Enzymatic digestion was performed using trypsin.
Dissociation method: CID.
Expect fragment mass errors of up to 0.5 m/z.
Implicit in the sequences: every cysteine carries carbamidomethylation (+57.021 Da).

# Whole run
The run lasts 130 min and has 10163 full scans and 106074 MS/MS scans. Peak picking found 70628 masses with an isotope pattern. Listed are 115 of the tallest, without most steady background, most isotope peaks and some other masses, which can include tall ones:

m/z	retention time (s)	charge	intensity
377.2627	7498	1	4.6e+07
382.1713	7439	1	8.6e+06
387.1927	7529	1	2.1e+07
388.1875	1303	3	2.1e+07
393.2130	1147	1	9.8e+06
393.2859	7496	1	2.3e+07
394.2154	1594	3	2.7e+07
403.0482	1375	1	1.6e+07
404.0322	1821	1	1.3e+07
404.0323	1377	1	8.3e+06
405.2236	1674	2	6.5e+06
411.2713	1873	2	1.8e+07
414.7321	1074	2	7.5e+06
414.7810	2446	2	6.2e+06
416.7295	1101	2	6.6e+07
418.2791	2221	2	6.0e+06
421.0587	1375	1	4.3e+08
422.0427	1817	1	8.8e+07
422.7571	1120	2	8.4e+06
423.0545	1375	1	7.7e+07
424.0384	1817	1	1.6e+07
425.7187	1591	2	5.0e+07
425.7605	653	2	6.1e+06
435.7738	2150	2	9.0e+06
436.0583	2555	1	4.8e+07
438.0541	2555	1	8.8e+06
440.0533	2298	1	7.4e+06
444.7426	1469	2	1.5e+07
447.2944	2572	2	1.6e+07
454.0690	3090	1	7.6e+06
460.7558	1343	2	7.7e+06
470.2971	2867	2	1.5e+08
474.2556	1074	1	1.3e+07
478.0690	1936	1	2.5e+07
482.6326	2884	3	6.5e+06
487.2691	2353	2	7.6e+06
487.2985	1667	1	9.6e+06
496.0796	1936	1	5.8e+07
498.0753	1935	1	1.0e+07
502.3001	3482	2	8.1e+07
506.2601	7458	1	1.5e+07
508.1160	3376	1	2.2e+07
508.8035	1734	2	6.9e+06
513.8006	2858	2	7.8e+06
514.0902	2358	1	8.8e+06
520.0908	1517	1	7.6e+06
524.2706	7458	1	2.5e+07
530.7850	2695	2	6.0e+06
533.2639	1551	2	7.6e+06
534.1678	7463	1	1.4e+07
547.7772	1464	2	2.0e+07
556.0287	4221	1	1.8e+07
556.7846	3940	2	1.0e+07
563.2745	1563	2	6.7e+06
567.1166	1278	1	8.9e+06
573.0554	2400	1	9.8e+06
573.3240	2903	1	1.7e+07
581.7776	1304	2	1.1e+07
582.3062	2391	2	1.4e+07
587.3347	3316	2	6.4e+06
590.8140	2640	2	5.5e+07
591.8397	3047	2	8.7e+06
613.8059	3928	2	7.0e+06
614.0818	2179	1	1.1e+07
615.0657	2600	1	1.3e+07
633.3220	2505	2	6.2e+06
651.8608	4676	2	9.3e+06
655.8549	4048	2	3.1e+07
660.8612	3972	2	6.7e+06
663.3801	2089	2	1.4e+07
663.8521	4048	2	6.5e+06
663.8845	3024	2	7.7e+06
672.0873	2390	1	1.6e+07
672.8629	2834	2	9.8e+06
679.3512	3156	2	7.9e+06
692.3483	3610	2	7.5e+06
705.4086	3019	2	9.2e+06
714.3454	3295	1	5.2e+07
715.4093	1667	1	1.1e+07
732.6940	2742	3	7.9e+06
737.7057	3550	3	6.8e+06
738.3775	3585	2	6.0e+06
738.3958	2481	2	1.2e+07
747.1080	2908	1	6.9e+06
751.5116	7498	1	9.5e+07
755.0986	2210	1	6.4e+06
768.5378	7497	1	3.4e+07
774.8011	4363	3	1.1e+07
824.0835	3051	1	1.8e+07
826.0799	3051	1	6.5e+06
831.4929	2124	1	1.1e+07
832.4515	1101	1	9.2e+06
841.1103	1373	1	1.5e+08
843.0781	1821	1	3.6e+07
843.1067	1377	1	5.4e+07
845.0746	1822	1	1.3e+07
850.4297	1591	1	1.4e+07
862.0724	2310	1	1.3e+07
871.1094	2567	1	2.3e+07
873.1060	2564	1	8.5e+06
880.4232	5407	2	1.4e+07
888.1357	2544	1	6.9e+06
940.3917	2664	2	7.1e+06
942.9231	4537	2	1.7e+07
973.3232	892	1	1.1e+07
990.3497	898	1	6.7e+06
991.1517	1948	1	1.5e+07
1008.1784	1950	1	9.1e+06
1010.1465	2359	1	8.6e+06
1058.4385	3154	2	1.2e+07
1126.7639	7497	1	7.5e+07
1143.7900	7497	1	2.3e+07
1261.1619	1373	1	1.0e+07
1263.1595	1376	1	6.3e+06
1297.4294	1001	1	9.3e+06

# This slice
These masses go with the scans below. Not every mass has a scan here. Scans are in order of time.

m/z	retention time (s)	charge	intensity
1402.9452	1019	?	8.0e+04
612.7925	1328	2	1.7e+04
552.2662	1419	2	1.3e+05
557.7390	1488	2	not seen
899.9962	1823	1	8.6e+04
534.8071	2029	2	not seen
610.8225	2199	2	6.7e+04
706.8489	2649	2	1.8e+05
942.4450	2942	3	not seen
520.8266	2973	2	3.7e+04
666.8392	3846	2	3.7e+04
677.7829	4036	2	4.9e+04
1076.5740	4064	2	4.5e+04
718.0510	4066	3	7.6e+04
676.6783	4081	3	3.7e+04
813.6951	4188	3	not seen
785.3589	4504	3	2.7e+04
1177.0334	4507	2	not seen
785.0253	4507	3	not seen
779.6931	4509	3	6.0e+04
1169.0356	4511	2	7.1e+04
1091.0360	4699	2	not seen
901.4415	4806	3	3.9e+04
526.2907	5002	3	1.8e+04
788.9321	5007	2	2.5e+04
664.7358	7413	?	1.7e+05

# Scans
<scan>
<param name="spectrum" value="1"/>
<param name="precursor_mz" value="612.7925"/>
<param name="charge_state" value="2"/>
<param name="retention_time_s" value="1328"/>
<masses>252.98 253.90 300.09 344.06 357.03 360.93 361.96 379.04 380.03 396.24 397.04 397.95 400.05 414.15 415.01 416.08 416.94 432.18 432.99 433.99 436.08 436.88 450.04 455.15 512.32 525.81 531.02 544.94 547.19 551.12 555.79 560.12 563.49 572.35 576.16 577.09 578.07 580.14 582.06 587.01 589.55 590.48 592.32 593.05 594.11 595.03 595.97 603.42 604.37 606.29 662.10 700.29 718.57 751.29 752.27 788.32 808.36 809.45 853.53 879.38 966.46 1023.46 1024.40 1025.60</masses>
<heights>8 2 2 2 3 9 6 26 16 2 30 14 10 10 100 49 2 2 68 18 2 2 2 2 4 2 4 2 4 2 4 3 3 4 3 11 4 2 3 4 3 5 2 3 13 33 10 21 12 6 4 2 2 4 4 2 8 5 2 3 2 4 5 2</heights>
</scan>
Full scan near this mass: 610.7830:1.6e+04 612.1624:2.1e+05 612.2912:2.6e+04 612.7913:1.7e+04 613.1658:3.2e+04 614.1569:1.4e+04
Annotation:
y5: 551.12
y7 +SI: 751.29
y8 +G: 808.36
y9 +A: 879.38
y11 +GS: 1023.46
y11++: 512.32
y12++ +S: 555.79
b7: 560.12
b9 +ID: 788.32
b6-H2O: 455.15
parent-H2O++: 603.42
y8 M+1: 809.45
Best candidate: LSGSAGSIDDSSK as its M+1 isotope
Conf.: confident
Also possible: nothing close

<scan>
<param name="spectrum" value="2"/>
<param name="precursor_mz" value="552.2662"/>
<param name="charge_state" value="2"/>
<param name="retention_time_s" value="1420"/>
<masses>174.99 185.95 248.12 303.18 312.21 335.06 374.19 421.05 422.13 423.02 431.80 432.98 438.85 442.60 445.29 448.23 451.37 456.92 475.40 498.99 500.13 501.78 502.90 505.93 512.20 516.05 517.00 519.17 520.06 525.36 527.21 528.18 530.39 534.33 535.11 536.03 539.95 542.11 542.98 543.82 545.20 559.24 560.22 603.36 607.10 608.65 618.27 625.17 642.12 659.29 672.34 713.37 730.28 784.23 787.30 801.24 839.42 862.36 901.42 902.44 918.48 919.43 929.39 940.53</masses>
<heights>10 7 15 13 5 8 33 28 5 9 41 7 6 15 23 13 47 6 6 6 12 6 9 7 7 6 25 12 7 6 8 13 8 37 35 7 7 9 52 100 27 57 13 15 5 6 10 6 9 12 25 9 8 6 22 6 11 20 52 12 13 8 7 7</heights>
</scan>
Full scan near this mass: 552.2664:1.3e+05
Annotation:
y2 +QR: 303.18
y3 +A: 374.19
y4 +A: 445.29
y5 +N: 559.24
y6 +I: 672.34
y7 +D: 787.30
y8 +N: 901.42
y8++: 451.37
y9++ +M: 517.00
b5: 545.20
b6 +N: 659.29
b7 +A: 730.28
b8 +A: 801.24
b9 +Q: 929.39
b5-H2O: 527.21
b5-NH3: 528.18
b8-NH3: 784.23
y1 or a2: 174.99
parent-H2O++: 542.98
y5 M+1: 560.22
y8 M+1: 902.44
Best candidate: AMNDINAAQR
Conf.: confident
Also possible: nothing close

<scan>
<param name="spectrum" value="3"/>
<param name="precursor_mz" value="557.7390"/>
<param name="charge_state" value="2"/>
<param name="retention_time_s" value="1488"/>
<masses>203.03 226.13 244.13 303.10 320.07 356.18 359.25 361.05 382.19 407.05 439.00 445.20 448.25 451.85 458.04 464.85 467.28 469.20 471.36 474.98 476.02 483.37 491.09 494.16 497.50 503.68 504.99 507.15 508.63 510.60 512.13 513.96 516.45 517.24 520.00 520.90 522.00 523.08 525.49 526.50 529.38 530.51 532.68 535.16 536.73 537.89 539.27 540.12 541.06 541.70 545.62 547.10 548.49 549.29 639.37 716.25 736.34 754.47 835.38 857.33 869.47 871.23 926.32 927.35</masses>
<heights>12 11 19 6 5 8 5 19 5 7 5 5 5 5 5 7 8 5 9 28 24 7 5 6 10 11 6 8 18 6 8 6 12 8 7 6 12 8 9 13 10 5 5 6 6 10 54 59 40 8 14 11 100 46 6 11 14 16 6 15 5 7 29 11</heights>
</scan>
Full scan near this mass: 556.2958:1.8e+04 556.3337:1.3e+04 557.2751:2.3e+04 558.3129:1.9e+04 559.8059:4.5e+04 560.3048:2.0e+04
Annotation:
y2 +PK: 244.13
y3 +Y: 407.05
y5 +TM: 639.37
y5++: 320.07
y6 +D: 754.47
y7 +D: 869.47
y8 +G: 926.32
b4: 361.05
b8: 871.23
y2-H2O: 226.13
y6-H2O: 736.34
b5-H2O: 458.04
parent-H2O++: 548.49
y8 M+1: 927.35
Best candidate: STGDDTMYPK
Conf.: confident
Also possible: nothing close

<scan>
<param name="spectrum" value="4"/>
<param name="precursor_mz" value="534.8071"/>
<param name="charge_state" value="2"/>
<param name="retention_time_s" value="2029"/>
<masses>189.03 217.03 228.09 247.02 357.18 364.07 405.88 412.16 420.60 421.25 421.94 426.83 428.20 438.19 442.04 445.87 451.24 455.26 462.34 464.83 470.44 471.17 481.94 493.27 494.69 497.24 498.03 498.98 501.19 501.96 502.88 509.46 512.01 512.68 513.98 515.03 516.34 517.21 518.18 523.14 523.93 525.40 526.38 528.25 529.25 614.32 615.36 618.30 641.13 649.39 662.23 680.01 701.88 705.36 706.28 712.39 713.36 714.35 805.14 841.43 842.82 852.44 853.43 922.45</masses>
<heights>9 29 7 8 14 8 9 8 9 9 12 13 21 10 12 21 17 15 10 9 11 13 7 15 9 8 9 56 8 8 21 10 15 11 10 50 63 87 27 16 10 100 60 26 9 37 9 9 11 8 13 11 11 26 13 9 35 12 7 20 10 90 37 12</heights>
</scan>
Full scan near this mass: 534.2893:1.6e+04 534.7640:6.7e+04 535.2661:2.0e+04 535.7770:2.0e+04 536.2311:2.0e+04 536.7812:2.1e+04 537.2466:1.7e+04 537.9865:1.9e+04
Annotation:
y3 +PIK: 357.18
y4 +A: 428.20
y6 +AD: 614.32
y7 +V: 713.36
y8 +Q: 841.43
y8++: 421.25
b3 +AGV: 228.09
b5 +QV: 455.26
b8 +ADA: 712.39
b10 +PI: 922.45
b5-NH3: 438.19
parent-H2O++: 525.40
y6 M+1: 615.36
y7 M+1: 714.35
Best candidate: AGVQVADAPIK
Conf.: confident
Also possible: nothing close

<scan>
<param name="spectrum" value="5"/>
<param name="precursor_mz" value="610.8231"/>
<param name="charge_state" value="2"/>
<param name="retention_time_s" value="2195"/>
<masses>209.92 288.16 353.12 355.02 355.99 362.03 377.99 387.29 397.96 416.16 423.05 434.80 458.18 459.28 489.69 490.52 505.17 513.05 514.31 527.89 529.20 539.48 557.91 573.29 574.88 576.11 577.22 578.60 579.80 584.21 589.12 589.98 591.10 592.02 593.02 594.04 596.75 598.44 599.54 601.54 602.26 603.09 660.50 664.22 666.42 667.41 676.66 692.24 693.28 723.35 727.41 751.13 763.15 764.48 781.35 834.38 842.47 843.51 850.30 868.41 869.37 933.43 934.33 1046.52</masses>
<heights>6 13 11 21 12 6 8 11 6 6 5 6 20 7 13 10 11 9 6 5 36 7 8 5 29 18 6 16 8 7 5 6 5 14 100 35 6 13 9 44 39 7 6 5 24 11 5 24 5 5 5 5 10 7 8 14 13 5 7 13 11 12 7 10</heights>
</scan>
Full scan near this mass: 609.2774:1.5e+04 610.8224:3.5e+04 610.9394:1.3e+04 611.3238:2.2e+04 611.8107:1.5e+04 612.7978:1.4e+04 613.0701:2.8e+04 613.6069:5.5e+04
Annotation:
y2 +LR: 288.16
y3 +V: 387.29
y4 +A: 458.18
y5 +A: 529.20
y6 +H: 666.42
y7 +D: 781.35
y8 +S: 868.41
y8++: 434.80
b3 +(pyro)-QIQ: 353.12
b6 +SDH: 692.24
b7 +A: 763.15
b8 +A: 834.38
b9 +V: 933.43
b10 +L: 1046.52
b4-NH3: 423.05
a6: 664.22
parent-H2O++: 601.54
y4 M+1: 459.28
y6 M+1: 667.41
b6 M+1: 693.28
b9 M+1: 934.33
Best candidate: (pyro)-QIQSDHAAVLR
Conf.: confident
Also possible: nothing close

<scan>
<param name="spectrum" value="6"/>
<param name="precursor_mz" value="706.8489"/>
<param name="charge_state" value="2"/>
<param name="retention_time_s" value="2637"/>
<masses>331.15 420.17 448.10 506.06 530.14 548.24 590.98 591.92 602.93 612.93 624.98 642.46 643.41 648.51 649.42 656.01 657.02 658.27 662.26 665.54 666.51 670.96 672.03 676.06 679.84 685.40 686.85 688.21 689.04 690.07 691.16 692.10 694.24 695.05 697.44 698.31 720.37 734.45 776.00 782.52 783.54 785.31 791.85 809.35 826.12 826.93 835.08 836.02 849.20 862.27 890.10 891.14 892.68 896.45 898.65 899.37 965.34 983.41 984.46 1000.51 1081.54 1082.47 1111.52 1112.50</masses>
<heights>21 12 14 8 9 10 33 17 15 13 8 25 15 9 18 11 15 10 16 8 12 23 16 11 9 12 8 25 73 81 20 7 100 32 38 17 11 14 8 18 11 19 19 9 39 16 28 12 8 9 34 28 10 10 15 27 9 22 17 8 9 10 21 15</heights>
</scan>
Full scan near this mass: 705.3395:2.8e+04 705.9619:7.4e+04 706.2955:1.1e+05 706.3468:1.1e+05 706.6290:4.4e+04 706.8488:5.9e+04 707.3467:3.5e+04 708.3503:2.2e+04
Annotation:
y3 +SPK: 331.15
y6 +TMV: 662.26
y7 +F: 809.35
y8 +S: 896.45
y9 +S: 983.41
y10 +Q: 1111.52
b11: 1081.54
parent-H2O++: 697.44
y9 M+1: 984.46
y10 M+1: 1112.50
Best candidate: SGGVQSSFTMVSPK as its M+1 isotope
Conf.: likely
Also possible: nothing close

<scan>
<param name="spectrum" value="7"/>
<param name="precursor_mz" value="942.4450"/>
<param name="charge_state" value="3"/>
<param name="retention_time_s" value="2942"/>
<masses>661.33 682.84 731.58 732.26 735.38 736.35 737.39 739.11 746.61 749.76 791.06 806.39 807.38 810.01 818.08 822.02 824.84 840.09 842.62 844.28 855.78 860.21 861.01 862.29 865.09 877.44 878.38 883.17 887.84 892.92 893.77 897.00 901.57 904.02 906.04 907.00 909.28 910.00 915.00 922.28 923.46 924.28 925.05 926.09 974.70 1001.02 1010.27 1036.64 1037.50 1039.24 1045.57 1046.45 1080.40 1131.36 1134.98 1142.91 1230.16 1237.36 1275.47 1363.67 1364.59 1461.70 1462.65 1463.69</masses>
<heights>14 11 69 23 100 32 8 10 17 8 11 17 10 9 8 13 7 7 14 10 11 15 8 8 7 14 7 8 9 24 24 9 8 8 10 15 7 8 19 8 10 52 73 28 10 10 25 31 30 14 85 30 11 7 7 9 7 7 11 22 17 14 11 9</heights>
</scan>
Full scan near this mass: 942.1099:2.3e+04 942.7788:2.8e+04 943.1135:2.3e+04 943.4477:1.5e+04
Annotation:
y7: 735.38
y8 +A: 806.39
y9 +A: 877.44
y14: 1461.70
y14++: 731.58
b12: 1363.67
b16++: 910.00
b17++ +E: 974.70
b18++ +A: 1010.27
b19++ +A: 1045.57
b18-H2O++: 1001.02
b19-H2O++: 1036.64
y7 M+1: 736.35
y8 M+1: 807.38
y9 M+1: 878.38
y14 M+1: 1462.65
Best candidate: KNVAIDDDEYSLPQDDEAAPPPPAEK as its M+1 isotope
Conf.: probable
Also possible: nothing close

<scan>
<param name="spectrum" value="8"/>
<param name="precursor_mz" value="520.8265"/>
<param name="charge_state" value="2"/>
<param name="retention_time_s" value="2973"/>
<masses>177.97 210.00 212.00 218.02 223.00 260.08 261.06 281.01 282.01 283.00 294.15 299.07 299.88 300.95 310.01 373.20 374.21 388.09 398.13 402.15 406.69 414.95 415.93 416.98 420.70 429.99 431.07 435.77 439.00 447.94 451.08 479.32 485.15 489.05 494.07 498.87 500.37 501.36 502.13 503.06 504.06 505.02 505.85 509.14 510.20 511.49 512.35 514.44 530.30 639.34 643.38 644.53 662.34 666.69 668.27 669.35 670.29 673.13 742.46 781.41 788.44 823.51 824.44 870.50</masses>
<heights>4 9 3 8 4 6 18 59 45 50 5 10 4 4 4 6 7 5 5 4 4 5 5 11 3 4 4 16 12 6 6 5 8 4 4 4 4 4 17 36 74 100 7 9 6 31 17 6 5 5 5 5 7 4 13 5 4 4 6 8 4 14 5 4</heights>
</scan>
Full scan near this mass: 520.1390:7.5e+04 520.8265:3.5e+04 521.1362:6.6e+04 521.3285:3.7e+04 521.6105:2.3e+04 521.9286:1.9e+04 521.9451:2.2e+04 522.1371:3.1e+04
Annotation:
y2 +AK: 218.02
y4 +IA: 402.15
y5 +Q: 530.30
y6 +L: 643.38
y7 +V: 742.46
y8 +Q: 870.50
y8++: 435.77
b3 +GLQ: 299.07
b4 +V: 398.13
b6 +LQ: 639.34
b8 +IA: 823.51
b3-H2O: 281.01
b8 M+1: 824.44
Best candidate: GLQVLQIAAK
Conf.: confident
Also possible: nothing close

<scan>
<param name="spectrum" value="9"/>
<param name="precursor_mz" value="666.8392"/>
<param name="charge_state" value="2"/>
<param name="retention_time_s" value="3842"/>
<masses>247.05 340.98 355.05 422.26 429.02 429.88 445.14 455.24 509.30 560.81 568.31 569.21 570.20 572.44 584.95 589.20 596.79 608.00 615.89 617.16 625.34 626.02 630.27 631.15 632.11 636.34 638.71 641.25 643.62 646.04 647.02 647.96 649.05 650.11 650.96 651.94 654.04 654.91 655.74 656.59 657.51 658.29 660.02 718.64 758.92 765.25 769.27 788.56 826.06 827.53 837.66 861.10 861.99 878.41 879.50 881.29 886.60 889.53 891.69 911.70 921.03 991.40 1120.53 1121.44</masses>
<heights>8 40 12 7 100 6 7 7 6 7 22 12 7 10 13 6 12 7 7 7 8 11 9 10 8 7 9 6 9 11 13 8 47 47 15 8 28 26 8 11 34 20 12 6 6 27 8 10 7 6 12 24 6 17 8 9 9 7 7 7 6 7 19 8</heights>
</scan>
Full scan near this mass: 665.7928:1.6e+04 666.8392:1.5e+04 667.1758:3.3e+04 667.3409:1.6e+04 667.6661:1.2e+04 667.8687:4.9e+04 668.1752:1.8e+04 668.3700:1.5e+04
Annotation:
y3 +CDK: 422.26
y5 +DL: 650.11
y6 +D: 765.25
y7 +L: 878.41
y8 +L: 991.40
y9 +E: 1120.53
y9++: 560.81
b4: 455.24
b5 +L: 568.31
parent-H2O++: 657.51
y5 M+1: 650.96
y7 M+1: 879.50
y9 M+1: 1121.44
Best candidate: IVELLDDLCDK
Conf.: confident
Also possible: nothing close

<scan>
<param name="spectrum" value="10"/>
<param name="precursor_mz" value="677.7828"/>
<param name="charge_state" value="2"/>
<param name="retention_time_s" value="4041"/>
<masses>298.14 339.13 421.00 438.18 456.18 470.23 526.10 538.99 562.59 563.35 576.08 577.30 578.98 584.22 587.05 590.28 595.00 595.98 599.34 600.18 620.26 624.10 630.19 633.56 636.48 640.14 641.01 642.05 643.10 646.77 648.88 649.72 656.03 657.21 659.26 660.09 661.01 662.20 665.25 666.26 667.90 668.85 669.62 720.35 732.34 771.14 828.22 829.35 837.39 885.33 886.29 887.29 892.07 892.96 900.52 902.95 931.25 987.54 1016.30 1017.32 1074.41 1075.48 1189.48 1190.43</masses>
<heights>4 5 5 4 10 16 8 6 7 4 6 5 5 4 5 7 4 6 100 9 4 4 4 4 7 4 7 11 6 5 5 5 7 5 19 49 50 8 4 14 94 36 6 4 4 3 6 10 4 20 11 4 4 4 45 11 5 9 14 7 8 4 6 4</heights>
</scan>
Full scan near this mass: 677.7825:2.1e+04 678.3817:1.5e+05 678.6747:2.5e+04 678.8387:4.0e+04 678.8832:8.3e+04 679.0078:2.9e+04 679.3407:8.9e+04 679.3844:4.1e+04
Annotation:
y5: 526.10
y6 +M: 657.21
y8 +GG: 771.14
y9 +G: 828.22
y10 +G: 885.33
y11 +M: 1016.30
b4: 339.13
b5 +M: 470.23
b7 +GG: 584.22
b10 +GGM: 829.35
b13 +GGM: 1074.41
b14 +D: 1189.48
y11 M+1: 1017.32
b13 M+1: 1075.48
b14 M+1: 1190.43
Best candidate: VAPAMGGGGMGGMDF
Conf.: confident
Also possible: nothing close

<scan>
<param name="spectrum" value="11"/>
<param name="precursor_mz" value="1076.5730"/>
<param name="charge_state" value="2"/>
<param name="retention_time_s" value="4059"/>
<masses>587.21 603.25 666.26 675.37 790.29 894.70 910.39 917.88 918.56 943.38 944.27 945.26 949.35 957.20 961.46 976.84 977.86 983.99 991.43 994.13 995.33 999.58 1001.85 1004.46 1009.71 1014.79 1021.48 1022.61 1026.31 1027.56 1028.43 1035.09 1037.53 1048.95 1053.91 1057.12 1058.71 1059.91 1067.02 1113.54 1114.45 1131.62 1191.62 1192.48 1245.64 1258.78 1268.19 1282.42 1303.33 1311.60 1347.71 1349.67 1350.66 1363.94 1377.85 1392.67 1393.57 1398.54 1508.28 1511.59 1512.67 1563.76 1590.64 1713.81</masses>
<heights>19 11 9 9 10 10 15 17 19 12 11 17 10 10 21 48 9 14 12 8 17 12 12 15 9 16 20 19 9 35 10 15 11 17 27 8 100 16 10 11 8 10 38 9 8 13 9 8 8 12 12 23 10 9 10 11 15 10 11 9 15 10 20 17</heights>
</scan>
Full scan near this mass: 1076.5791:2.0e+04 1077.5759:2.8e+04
Annotation:
y5: 666.26
y8 +NLQ: 1021.48
y10 +GL: 1191.62
y12 +SA: 1349.67
y17++: 976.84
b6: 675.37
b9 +QSA: 961.46
b11 +GL: 1131.62
b12 +N: 1245.64
b16: 1713.81
y8-NH3: 1004.46
b9-H2O: 943.38
b11-H2O: 1113.54
b11-H2O M+1: 1114.45
y10 M+1: 1192.48
y12 M+1: 1350.66
Best candidate: VTPTYLQSAGLNLQQVYTR
Conf.: confident
Also possible: nothing close

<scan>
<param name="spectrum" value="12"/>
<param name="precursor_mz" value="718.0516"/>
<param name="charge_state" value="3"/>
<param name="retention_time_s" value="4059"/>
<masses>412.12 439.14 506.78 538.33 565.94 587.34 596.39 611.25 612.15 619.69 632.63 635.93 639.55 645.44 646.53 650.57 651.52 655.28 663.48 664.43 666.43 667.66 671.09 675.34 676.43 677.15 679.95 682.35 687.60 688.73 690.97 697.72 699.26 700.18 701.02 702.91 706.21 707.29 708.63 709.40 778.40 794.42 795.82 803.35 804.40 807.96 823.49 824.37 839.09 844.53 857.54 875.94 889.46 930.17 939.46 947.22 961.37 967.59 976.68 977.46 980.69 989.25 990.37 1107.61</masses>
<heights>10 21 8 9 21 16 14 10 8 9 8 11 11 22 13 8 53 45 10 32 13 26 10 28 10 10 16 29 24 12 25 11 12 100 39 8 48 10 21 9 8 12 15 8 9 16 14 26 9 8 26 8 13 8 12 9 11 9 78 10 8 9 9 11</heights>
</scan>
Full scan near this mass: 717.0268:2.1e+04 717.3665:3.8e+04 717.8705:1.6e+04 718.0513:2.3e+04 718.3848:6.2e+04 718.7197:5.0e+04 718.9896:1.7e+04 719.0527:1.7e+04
The same neutral mass as scan 11, in a different charge state and at about the same time. Recurring here: scan 11's b9, y5 and y17++.
Annotation:
y3 +YTR: 439.14
y4 +V: 538.33
y5 +Q: 666.43
y6 +Q: 794.42
y10++: 596.39
y17++: 976.68
b7: 803.35
b9 +SA: 961.37
b13++: 679.95
b15++ +QQ: 807.96
b16++ +V: 857.54
y7-H2O: 889.46
b18-H2O++: 980.69
b6 or y12++: 675.34
Best candidate: VTPTYLQSAGLNLQQVYTR
Conf.: probable
Also possible: nothing close

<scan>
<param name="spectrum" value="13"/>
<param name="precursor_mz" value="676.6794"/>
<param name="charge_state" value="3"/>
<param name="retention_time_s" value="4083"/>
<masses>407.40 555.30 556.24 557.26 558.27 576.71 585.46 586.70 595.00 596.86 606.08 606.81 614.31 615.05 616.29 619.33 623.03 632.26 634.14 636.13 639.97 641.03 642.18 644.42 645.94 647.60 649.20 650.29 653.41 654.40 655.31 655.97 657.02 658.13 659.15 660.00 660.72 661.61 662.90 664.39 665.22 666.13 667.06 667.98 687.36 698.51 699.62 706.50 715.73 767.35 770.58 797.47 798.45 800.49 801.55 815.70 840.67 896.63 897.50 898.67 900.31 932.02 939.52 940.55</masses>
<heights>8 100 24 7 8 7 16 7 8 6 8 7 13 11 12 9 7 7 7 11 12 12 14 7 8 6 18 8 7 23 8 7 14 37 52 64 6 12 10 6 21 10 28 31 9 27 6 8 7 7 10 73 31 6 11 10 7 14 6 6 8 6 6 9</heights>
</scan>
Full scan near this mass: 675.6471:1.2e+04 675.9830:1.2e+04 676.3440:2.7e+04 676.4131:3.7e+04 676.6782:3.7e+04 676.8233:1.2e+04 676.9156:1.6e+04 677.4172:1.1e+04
Annotation:
y5: 616.29
y6 +A: 687.36
y7 +I: 800.49
y11++: 658.13
y14++ +DLH: 840.67
y16++ +SL: 940.55
b10++: 614.31
b12++ +IA: 706.50
b13++ +Q: 770.58
b5-H2O: 558.27
Best candidate: FSLDLHQQEEIAQEIAR as its M+1 isotope
Conf.: confident
Also possible: nothing close

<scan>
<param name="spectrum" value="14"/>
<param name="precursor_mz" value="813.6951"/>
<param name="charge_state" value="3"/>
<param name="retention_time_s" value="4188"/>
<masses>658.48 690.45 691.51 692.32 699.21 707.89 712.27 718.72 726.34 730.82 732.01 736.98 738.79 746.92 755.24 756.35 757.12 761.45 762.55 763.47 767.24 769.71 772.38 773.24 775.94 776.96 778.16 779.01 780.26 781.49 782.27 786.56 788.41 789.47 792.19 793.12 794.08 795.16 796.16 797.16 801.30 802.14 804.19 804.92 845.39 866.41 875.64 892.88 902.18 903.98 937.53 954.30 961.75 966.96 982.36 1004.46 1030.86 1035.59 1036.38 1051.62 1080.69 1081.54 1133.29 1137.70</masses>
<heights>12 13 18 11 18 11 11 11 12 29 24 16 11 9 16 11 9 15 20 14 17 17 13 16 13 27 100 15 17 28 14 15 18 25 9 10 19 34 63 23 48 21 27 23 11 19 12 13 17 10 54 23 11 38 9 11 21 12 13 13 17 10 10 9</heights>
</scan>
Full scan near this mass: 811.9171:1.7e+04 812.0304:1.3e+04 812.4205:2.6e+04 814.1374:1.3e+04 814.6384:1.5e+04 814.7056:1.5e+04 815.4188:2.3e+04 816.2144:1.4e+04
Annotation:
y9: 1035.59
y16++: 875.64
Best candidate: DEAESSAGNDFPALSMSEIQNAR
Conf.: probable
Also possible: nothing close

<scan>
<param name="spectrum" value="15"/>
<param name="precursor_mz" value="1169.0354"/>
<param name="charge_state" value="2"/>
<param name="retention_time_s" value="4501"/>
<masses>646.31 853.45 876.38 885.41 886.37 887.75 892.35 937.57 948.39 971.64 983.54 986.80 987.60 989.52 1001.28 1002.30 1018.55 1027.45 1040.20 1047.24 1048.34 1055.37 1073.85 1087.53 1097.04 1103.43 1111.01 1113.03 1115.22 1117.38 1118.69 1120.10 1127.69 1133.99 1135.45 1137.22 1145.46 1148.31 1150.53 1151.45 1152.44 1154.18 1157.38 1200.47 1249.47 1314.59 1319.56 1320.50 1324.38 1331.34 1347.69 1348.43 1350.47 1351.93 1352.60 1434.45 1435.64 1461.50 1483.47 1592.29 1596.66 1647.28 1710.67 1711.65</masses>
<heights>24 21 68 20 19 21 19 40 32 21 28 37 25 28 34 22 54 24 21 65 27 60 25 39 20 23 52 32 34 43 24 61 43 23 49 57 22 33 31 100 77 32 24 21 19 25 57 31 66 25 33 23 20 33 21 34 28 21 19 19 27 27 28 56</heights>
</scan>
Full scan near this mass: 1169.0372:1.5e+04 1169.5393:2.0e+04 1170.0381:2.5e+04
Annotation:
y6: 646.31
y8 +DD: 876.38
y9 +I: 989.52
y12 +AQM: 1319.56
y14 +NY: 1596.66
y15 +N: 1710.67
y20++: 1055.37
b10: 1018.55
b13 +AQM: 1348.43
b14 +I: 1461.50
b12-NH3: 1200.47
y12 M+1: 1320.50
Best candidate: NLGAGDVNNYAQMIDDAEGLEK
Conf.: probable
Also possible: nothing close

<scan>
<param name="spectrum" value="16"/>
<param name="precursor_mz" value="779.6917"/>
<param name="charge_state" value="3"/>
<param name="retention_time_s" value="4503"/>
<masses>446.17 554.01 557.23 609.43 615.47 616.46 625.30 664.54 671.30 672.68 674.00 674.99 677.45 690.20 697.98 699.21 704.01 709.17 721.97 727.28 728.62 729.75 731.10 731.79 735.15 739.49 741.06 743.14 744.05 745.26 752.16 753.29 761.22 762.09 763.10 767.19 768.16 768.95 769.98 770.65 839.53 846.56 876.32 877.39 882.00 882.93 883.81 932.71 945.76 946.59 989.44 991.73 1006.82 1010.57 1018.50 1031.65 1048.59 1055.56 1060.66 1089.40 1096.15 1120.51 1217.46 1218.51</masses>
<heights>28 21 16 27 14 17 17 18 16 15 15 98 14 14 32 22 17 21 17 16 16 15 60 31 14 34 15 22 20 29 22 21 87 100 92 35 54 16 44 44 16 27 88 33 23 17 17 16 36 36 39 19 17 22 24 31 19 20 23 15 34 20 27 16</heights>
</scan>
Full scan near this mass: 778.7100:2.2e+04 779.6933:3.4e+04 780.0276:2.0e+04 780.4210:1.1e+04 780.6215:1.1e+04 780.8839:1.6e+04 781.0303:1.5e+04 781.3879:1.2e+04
Same neutral mass as scan 15, at another charge and at about the same time. The peaks in common include that scan's y8, y9 and y20++.
Annotation:
y4: 446.17
y7 +DAE: 761.22
y8 +D: 876.32
y9 +I: 989.44
y10 +M: 1120.51
y20++: 1055.56
b11: 1089.40
b12 +Q: 1217.46
b12++: 609.43
b13++ +M: 674.99
b14++ +I: 731.10
b16++ +DD: 846.56
b17++ +A: 882.00
b20++ +EGL: 1031.65
b21++ +E: 1096.15
y5-H2O: 557.23
y8 M+1: 877.39
b12 M+1: 1218.51
Best candidate: NLGAGDVNNYAQMIDDAEGLEK
Conf.: probable
Also possible: nothing close

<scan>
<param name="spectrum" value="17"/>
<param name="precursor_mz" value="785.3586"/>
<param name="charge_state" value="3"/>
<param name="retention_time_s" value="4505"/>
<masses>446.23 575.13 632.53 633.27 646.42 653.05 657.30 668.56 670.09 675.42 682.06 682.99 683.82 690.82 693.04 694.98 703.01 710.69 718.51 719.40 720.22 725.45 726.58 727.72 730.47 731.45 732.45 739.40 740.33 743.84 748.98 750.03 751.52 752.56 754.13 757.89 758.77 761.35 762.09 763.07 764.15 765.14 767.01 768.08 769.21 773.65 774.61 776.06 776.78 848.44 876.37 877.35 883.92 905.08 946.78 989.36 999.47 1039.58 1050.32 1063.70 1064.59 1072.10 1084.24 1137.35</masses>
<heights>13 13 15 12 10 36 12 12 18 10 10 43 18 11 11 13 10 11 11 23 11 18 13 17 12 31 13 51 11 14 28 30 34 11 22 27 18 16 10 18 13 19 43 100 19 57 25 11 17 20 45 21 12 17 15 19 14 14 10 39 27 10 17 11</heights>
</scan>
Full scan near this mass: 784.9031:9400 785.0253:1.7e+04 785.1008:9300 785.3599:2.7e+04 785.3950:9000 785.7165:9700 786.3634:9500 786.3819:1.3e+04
Annotation:
y4: 446.23
y5 +E: 575.13
y6 +A: 646.42
y7 +D: 761.35
y8 +D: 876.37
y9 +I: 989.36
y12++ +AQM(ox): 668.56
y13++ +Y: 750.03
y18++: 999.47
y20++ +GA: 1063.70
b13++: 682.99
b14++ +I: 739.40
b20++: 1039.58
y8 M+1: 877.35
Best candidate: NLGAGDVNNYAQM(ox)IDDAEGLEK as its M+1 isotope
Conf.: confident
Also possible: nothing close

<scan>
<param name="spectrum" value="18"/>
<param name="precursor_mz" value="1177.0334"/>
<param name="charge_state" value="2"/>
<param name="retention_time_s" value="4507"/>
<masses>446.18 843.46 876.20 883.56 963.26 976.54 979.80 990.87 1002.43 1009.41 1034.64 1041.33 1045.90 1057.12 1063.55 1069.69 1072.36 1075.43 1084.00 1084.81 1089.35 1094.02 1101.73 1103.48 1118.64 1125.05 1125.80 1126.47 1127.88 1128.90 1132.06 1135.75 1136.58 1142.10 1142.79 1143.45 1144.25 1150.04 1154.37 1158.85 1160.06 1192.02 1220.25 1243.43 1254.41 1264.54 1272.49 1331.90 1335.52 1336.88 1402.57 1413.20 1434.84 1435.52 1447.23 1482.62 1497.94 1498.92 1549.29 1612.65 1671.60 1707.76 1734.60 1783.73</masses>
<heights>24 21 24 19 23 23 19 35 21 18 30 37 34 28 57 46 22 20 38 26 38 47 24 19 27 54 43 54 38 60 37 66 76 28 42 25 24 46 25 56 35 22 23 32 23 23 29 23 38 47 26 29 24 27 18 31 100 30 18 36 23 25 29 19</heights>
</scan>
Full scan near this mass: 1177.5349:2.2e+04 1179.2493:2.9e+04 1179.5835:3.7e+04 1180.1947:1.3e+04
Relative to scan 15, this peptide measures about 16.00 Da heavier. Recurring here: that scan's y8. Shifted by that mass, divided by the ion's charge: scan 15's y12 to 1335.52, y14 to 1612.65, y20++ to 1063.55.
Annotation:
y4: 446.18
y8: 876.20
y10 +M(ox)I: 1136.58
y11 +Q: 1264.54
y12 +A: 1335.52
y14 +NY: 1612.65
y20++: 1063.55
b11: 1089.35
b16: 1707.76
b11-NH3: 1072.36
Best candidate: NLGAGDVNNYAQM(ox)IDDAEGLEK
Conf.: probable
Also possible: nothing close

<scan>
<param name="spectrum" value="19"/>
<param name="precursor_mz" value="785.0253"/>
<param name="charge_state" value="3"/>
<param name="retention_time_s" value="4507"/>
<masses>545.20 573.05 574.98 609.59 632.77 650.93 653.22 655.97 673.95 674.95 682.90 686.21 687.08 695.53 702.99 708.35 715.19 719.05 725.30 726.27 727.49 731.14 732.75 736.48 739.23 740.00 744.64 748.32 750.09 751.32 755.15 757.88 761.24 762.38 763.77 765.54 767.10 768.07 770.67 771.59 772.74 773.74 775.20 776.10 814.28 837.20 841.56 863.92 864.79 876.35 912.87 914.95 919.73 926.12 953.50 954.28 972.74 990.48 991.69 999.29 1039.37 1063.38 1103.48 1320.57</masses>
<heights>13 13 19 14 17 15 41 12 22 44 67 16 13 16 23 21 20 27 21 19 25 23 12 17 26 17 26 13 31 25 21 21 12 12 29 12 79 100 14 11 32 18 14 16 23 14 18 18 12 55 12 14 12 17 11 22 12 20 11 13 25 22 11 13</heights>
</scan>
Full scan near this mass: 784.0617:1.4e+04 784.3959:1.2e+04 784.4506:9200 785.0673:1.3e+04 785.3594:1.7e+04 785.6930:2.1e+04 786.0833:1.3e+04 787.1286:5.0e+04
Against scan 16, the neutral mass is about 16.00 Da heavier. Recurring here: scan 16's y7 and y8. Shifted by that mass, divided by the ion's charge: scan 16's b13++ to 682.90, b20++ to 1039.37, y20++ to 1063.38.
Annotation:
y7: 761.24
y8 +D: 876.35
y11++ +QM(ox)I: 632.77
y13++ +YA: 750.09
y15++ +NN: 863.92
y20++: 1063.38
b11++: 545.20
b13++ +QM(ox): 682.90
b20++: 1039.37
Best candidate: NLGAGDVNNYAQM(ox)IDDAEGLEK
Conf.: probable
Also possible: nothing close

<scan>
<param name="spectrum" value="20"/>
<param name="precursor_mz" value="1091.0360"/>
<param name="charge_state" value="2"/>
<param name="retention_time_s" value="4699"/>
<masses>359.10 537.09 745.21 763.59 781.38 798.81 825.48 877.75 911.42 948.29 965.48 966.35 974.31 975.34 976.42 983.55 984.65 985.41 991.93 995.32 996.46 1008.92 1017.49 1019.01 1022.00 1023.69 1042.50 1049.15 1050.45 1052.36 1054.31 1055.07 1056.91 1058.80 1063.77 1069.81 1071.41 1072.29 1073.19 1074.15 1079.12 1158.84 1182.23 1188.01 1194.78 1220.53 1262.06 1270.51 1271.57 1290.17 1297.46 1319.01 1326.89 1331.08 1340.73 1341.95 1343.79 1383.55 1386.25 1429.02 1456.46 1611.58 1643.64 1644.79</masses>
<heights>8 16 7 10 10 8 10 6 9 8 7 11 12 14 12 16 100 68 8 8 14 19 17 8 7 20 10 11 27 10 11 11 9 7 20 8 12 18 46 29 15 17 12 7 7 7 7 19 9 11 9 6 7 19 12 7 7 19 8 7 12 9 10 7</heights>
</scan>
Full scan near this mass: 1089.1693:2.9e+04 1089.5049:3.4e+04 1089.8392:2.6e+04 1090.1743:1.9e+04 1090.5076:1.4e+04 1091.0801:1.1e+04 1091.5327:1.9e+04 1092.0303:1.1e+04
Annotation:
y7: 825.48
y9 +SA: 983.55
y10 +A: 1054.31
y12 +SE: 1270.51
y13 +L: 1383.55
y17++: 877.75
b9: 911.42
y9-H2O: 965.48
y9-NH3: 966.35
b8-NH3: 781.38
y12 M+1: 1271.57
Best candidate: LDAQLSGLLSEASAEEDFTGK
Conf.: probable
Also possible: nothing close

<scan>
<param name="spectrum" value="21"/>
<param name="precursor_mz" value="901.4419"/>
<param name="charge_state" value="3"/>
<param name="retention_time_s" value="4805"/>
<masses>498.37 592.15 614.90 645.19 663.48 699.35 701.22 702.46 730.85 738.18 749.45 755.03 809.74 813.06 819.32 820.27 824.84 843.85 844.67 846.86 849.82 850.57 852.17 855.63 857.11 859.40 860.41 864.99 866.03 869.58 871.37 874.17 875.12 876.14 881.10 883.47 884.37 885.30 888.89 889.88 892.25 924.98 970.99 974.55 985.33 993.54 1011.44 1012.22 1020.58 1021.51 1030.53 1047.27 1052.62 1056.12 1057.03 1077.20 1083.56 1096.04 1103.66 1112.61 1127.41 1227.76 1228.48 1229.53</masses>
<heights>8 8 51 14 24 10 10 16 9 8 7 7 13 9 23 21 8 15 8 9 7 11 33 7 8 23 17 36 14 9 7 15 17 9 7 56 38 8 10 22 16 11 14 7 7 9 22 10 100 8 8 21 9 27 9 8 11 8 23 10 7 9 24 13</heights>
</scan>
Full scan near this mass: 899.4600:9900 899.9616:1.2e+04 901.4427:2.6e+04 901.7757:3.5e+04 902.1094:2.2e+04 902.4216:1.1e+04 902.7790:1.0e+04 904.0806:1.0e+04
Annotation:
y11: 1228.48
y11++: 614.90
y16++: 864.99
y19++ +PTL: 1020.58
y20++ +A: 1056.12
y21++ +L: 1112.61
y23++ +MV: 1227.76
b5: 592.15
b6 +A: 663.48
b9 +PTL: 974.55
b14++: 738.18
b16++ +PD: 843.85
b20-H2O++: 1077.20
y11 M+1: 1229.53
Best candidate: FTMVLAPTLNLDGTPDTGYYTQAGR
Conf.: probable
Also possible: nothing close

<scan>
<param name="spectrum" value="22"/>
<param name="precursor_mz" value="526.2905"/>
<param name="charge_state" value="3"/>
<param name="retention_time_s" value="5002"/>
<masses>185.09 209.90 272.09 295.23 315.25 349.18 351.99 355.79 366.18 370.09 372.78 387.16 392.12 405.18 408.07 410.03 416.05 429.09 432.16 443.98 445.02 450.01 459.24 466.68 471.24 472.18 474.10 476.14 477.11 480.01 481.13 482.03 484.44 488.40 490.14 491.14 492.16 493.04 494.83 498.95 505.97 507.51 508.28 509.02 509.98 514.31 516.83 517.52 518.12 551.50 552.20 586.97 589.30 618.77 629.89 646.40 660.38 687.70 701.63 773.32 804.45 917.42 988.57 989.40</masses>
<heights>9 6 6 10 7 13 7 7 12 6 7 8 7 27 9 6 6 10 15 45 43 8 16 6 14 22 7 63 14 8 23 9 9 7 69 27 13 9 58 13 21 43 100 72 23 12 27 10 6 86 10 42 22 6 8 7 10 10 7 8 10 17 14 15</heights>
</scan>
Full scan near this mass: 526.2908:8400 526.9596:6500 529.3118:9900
Annotation:
y3 +ETR: 405.18
y4 +A: 476.14
y5 +L: 589.30
y5++: 295.23
y6 +A: 660.38
y7 +L: 773.32
y8++ +L: 443.98
b2 +LA: 185.09
b7: 804.45
b8 +L: 917.42
b9 +A: 988.57
b9++: 494.83
b10++ +L: 551.50
b11++ +A: 586.97
y9-H2O++: 484.44
y7++ or y3-H2O: 387.16
Best candidate: LAEYDVLLALAETR
Conf.: confident
Also possible: nothing close

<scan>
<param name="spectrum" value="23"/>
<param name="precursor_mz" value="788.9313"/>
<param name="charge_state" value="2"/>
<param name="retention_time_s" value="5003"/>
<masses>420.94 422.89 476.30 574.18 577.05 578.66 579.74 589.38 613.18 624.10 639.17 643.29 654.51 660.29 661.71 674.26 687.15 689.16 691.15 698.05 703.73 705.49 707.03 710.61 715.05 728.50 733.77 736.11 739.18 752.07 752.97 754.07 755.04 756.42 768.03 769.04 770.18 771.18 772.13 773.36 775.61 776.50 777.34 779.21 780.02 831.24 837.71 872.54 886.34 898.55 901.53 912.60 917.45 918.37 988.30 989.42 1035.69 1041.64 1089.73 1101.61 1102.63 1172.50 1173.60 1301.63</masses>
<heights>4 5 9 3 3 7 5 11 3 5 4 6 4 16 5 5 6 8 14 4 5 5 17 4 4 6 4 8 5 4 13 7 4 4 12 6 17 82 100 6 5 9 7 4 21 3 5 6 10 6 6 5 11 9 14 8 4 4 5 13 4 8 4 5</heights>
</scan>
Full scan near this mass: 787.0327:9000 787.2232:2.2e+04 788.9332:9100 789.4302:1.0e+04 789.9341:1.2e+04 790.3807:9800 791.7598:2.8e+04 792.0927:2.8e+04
The same neutral mass as scan 22, at another charge and at about the same time. Recurring here: that scan's b8, b9, y4, y5 and y6.
Annotation:
y4: 476.30
y5 +L: 589.38
y6 +A: 660.29
y8 +LL: 886.34
b6: 691.15
b8 +LL: 917.45
b9 +A: 988.30
b10 +L: 1101.61
b11 +A: 1172.50
b12 +E: 1301.63
y6-NH3: 643.29
y7-NH3: 756.42
b5-H2O: 574.18
parent-H2O++: 780.02
b9 M+1: 989.42
b10 M+1: 1102.63
b11 M+1: 1173.60
Best candidate: LAEYDVLLALAETR
Conf.: confident
Also possible: nothing close

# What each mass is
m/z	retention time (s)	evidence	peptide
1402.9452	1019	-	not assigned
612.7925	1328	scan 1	LSGSAGSIDDSSK as its M+1 isotope
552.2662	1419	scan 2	AMNDINAAQR
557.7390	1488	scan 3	STGDDTMYPK
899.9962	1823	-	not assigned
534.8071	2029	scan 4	AGVQVADAPIK
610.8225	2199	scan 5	(pyro)-QIQSDHAAVLR
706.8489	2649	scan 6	SGGVQSSFTMVSPK as its M+1 isotope (uncertain)
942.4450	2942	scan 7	KNVAIDDDEYSLPQDDEAAPPPPAEK as its M+1 isotope
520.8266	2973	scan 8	GLQVLQIAAK
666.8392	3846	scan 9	IVELLDDLCDK
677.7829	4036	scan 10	VAPAMGGGGMGGMDF
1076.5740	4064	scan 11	VTPTYLQSAGLNLQQVYTR
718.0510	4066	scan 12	VTPTYLQSAGLNLQQVYTR
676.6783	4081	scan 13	FSLDLHQQEEIAQEIAR as its M+1 isotope
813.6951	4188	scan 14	DEAESSAGNDFPALSMSEIQNAR
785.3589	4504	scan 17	NLGAGDVNNYAQM(ox)IDDAEGLEK as its M+1 isotope
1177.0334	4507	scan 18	NLGAGDVNNYAQM(ox)IDDAEGLEK
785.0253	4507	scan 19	NLGAGDVNNYAQM(ox)IDDAEGLEK
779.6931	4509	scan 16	NLGAGDVNNYAQMIDDAEGLEK
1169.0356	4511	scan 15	NLGAGDVNNYAQMIDDAEGLEK
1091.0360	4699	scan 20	LDAQLSGLLSEASAEEDFTGK
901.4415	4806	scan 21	FTMVLAPTLNLDGTPDTGYYTQAGR
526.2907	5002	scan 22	LAEYDVLLALAETR
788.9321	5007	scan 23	LAEYDVLLALAETR
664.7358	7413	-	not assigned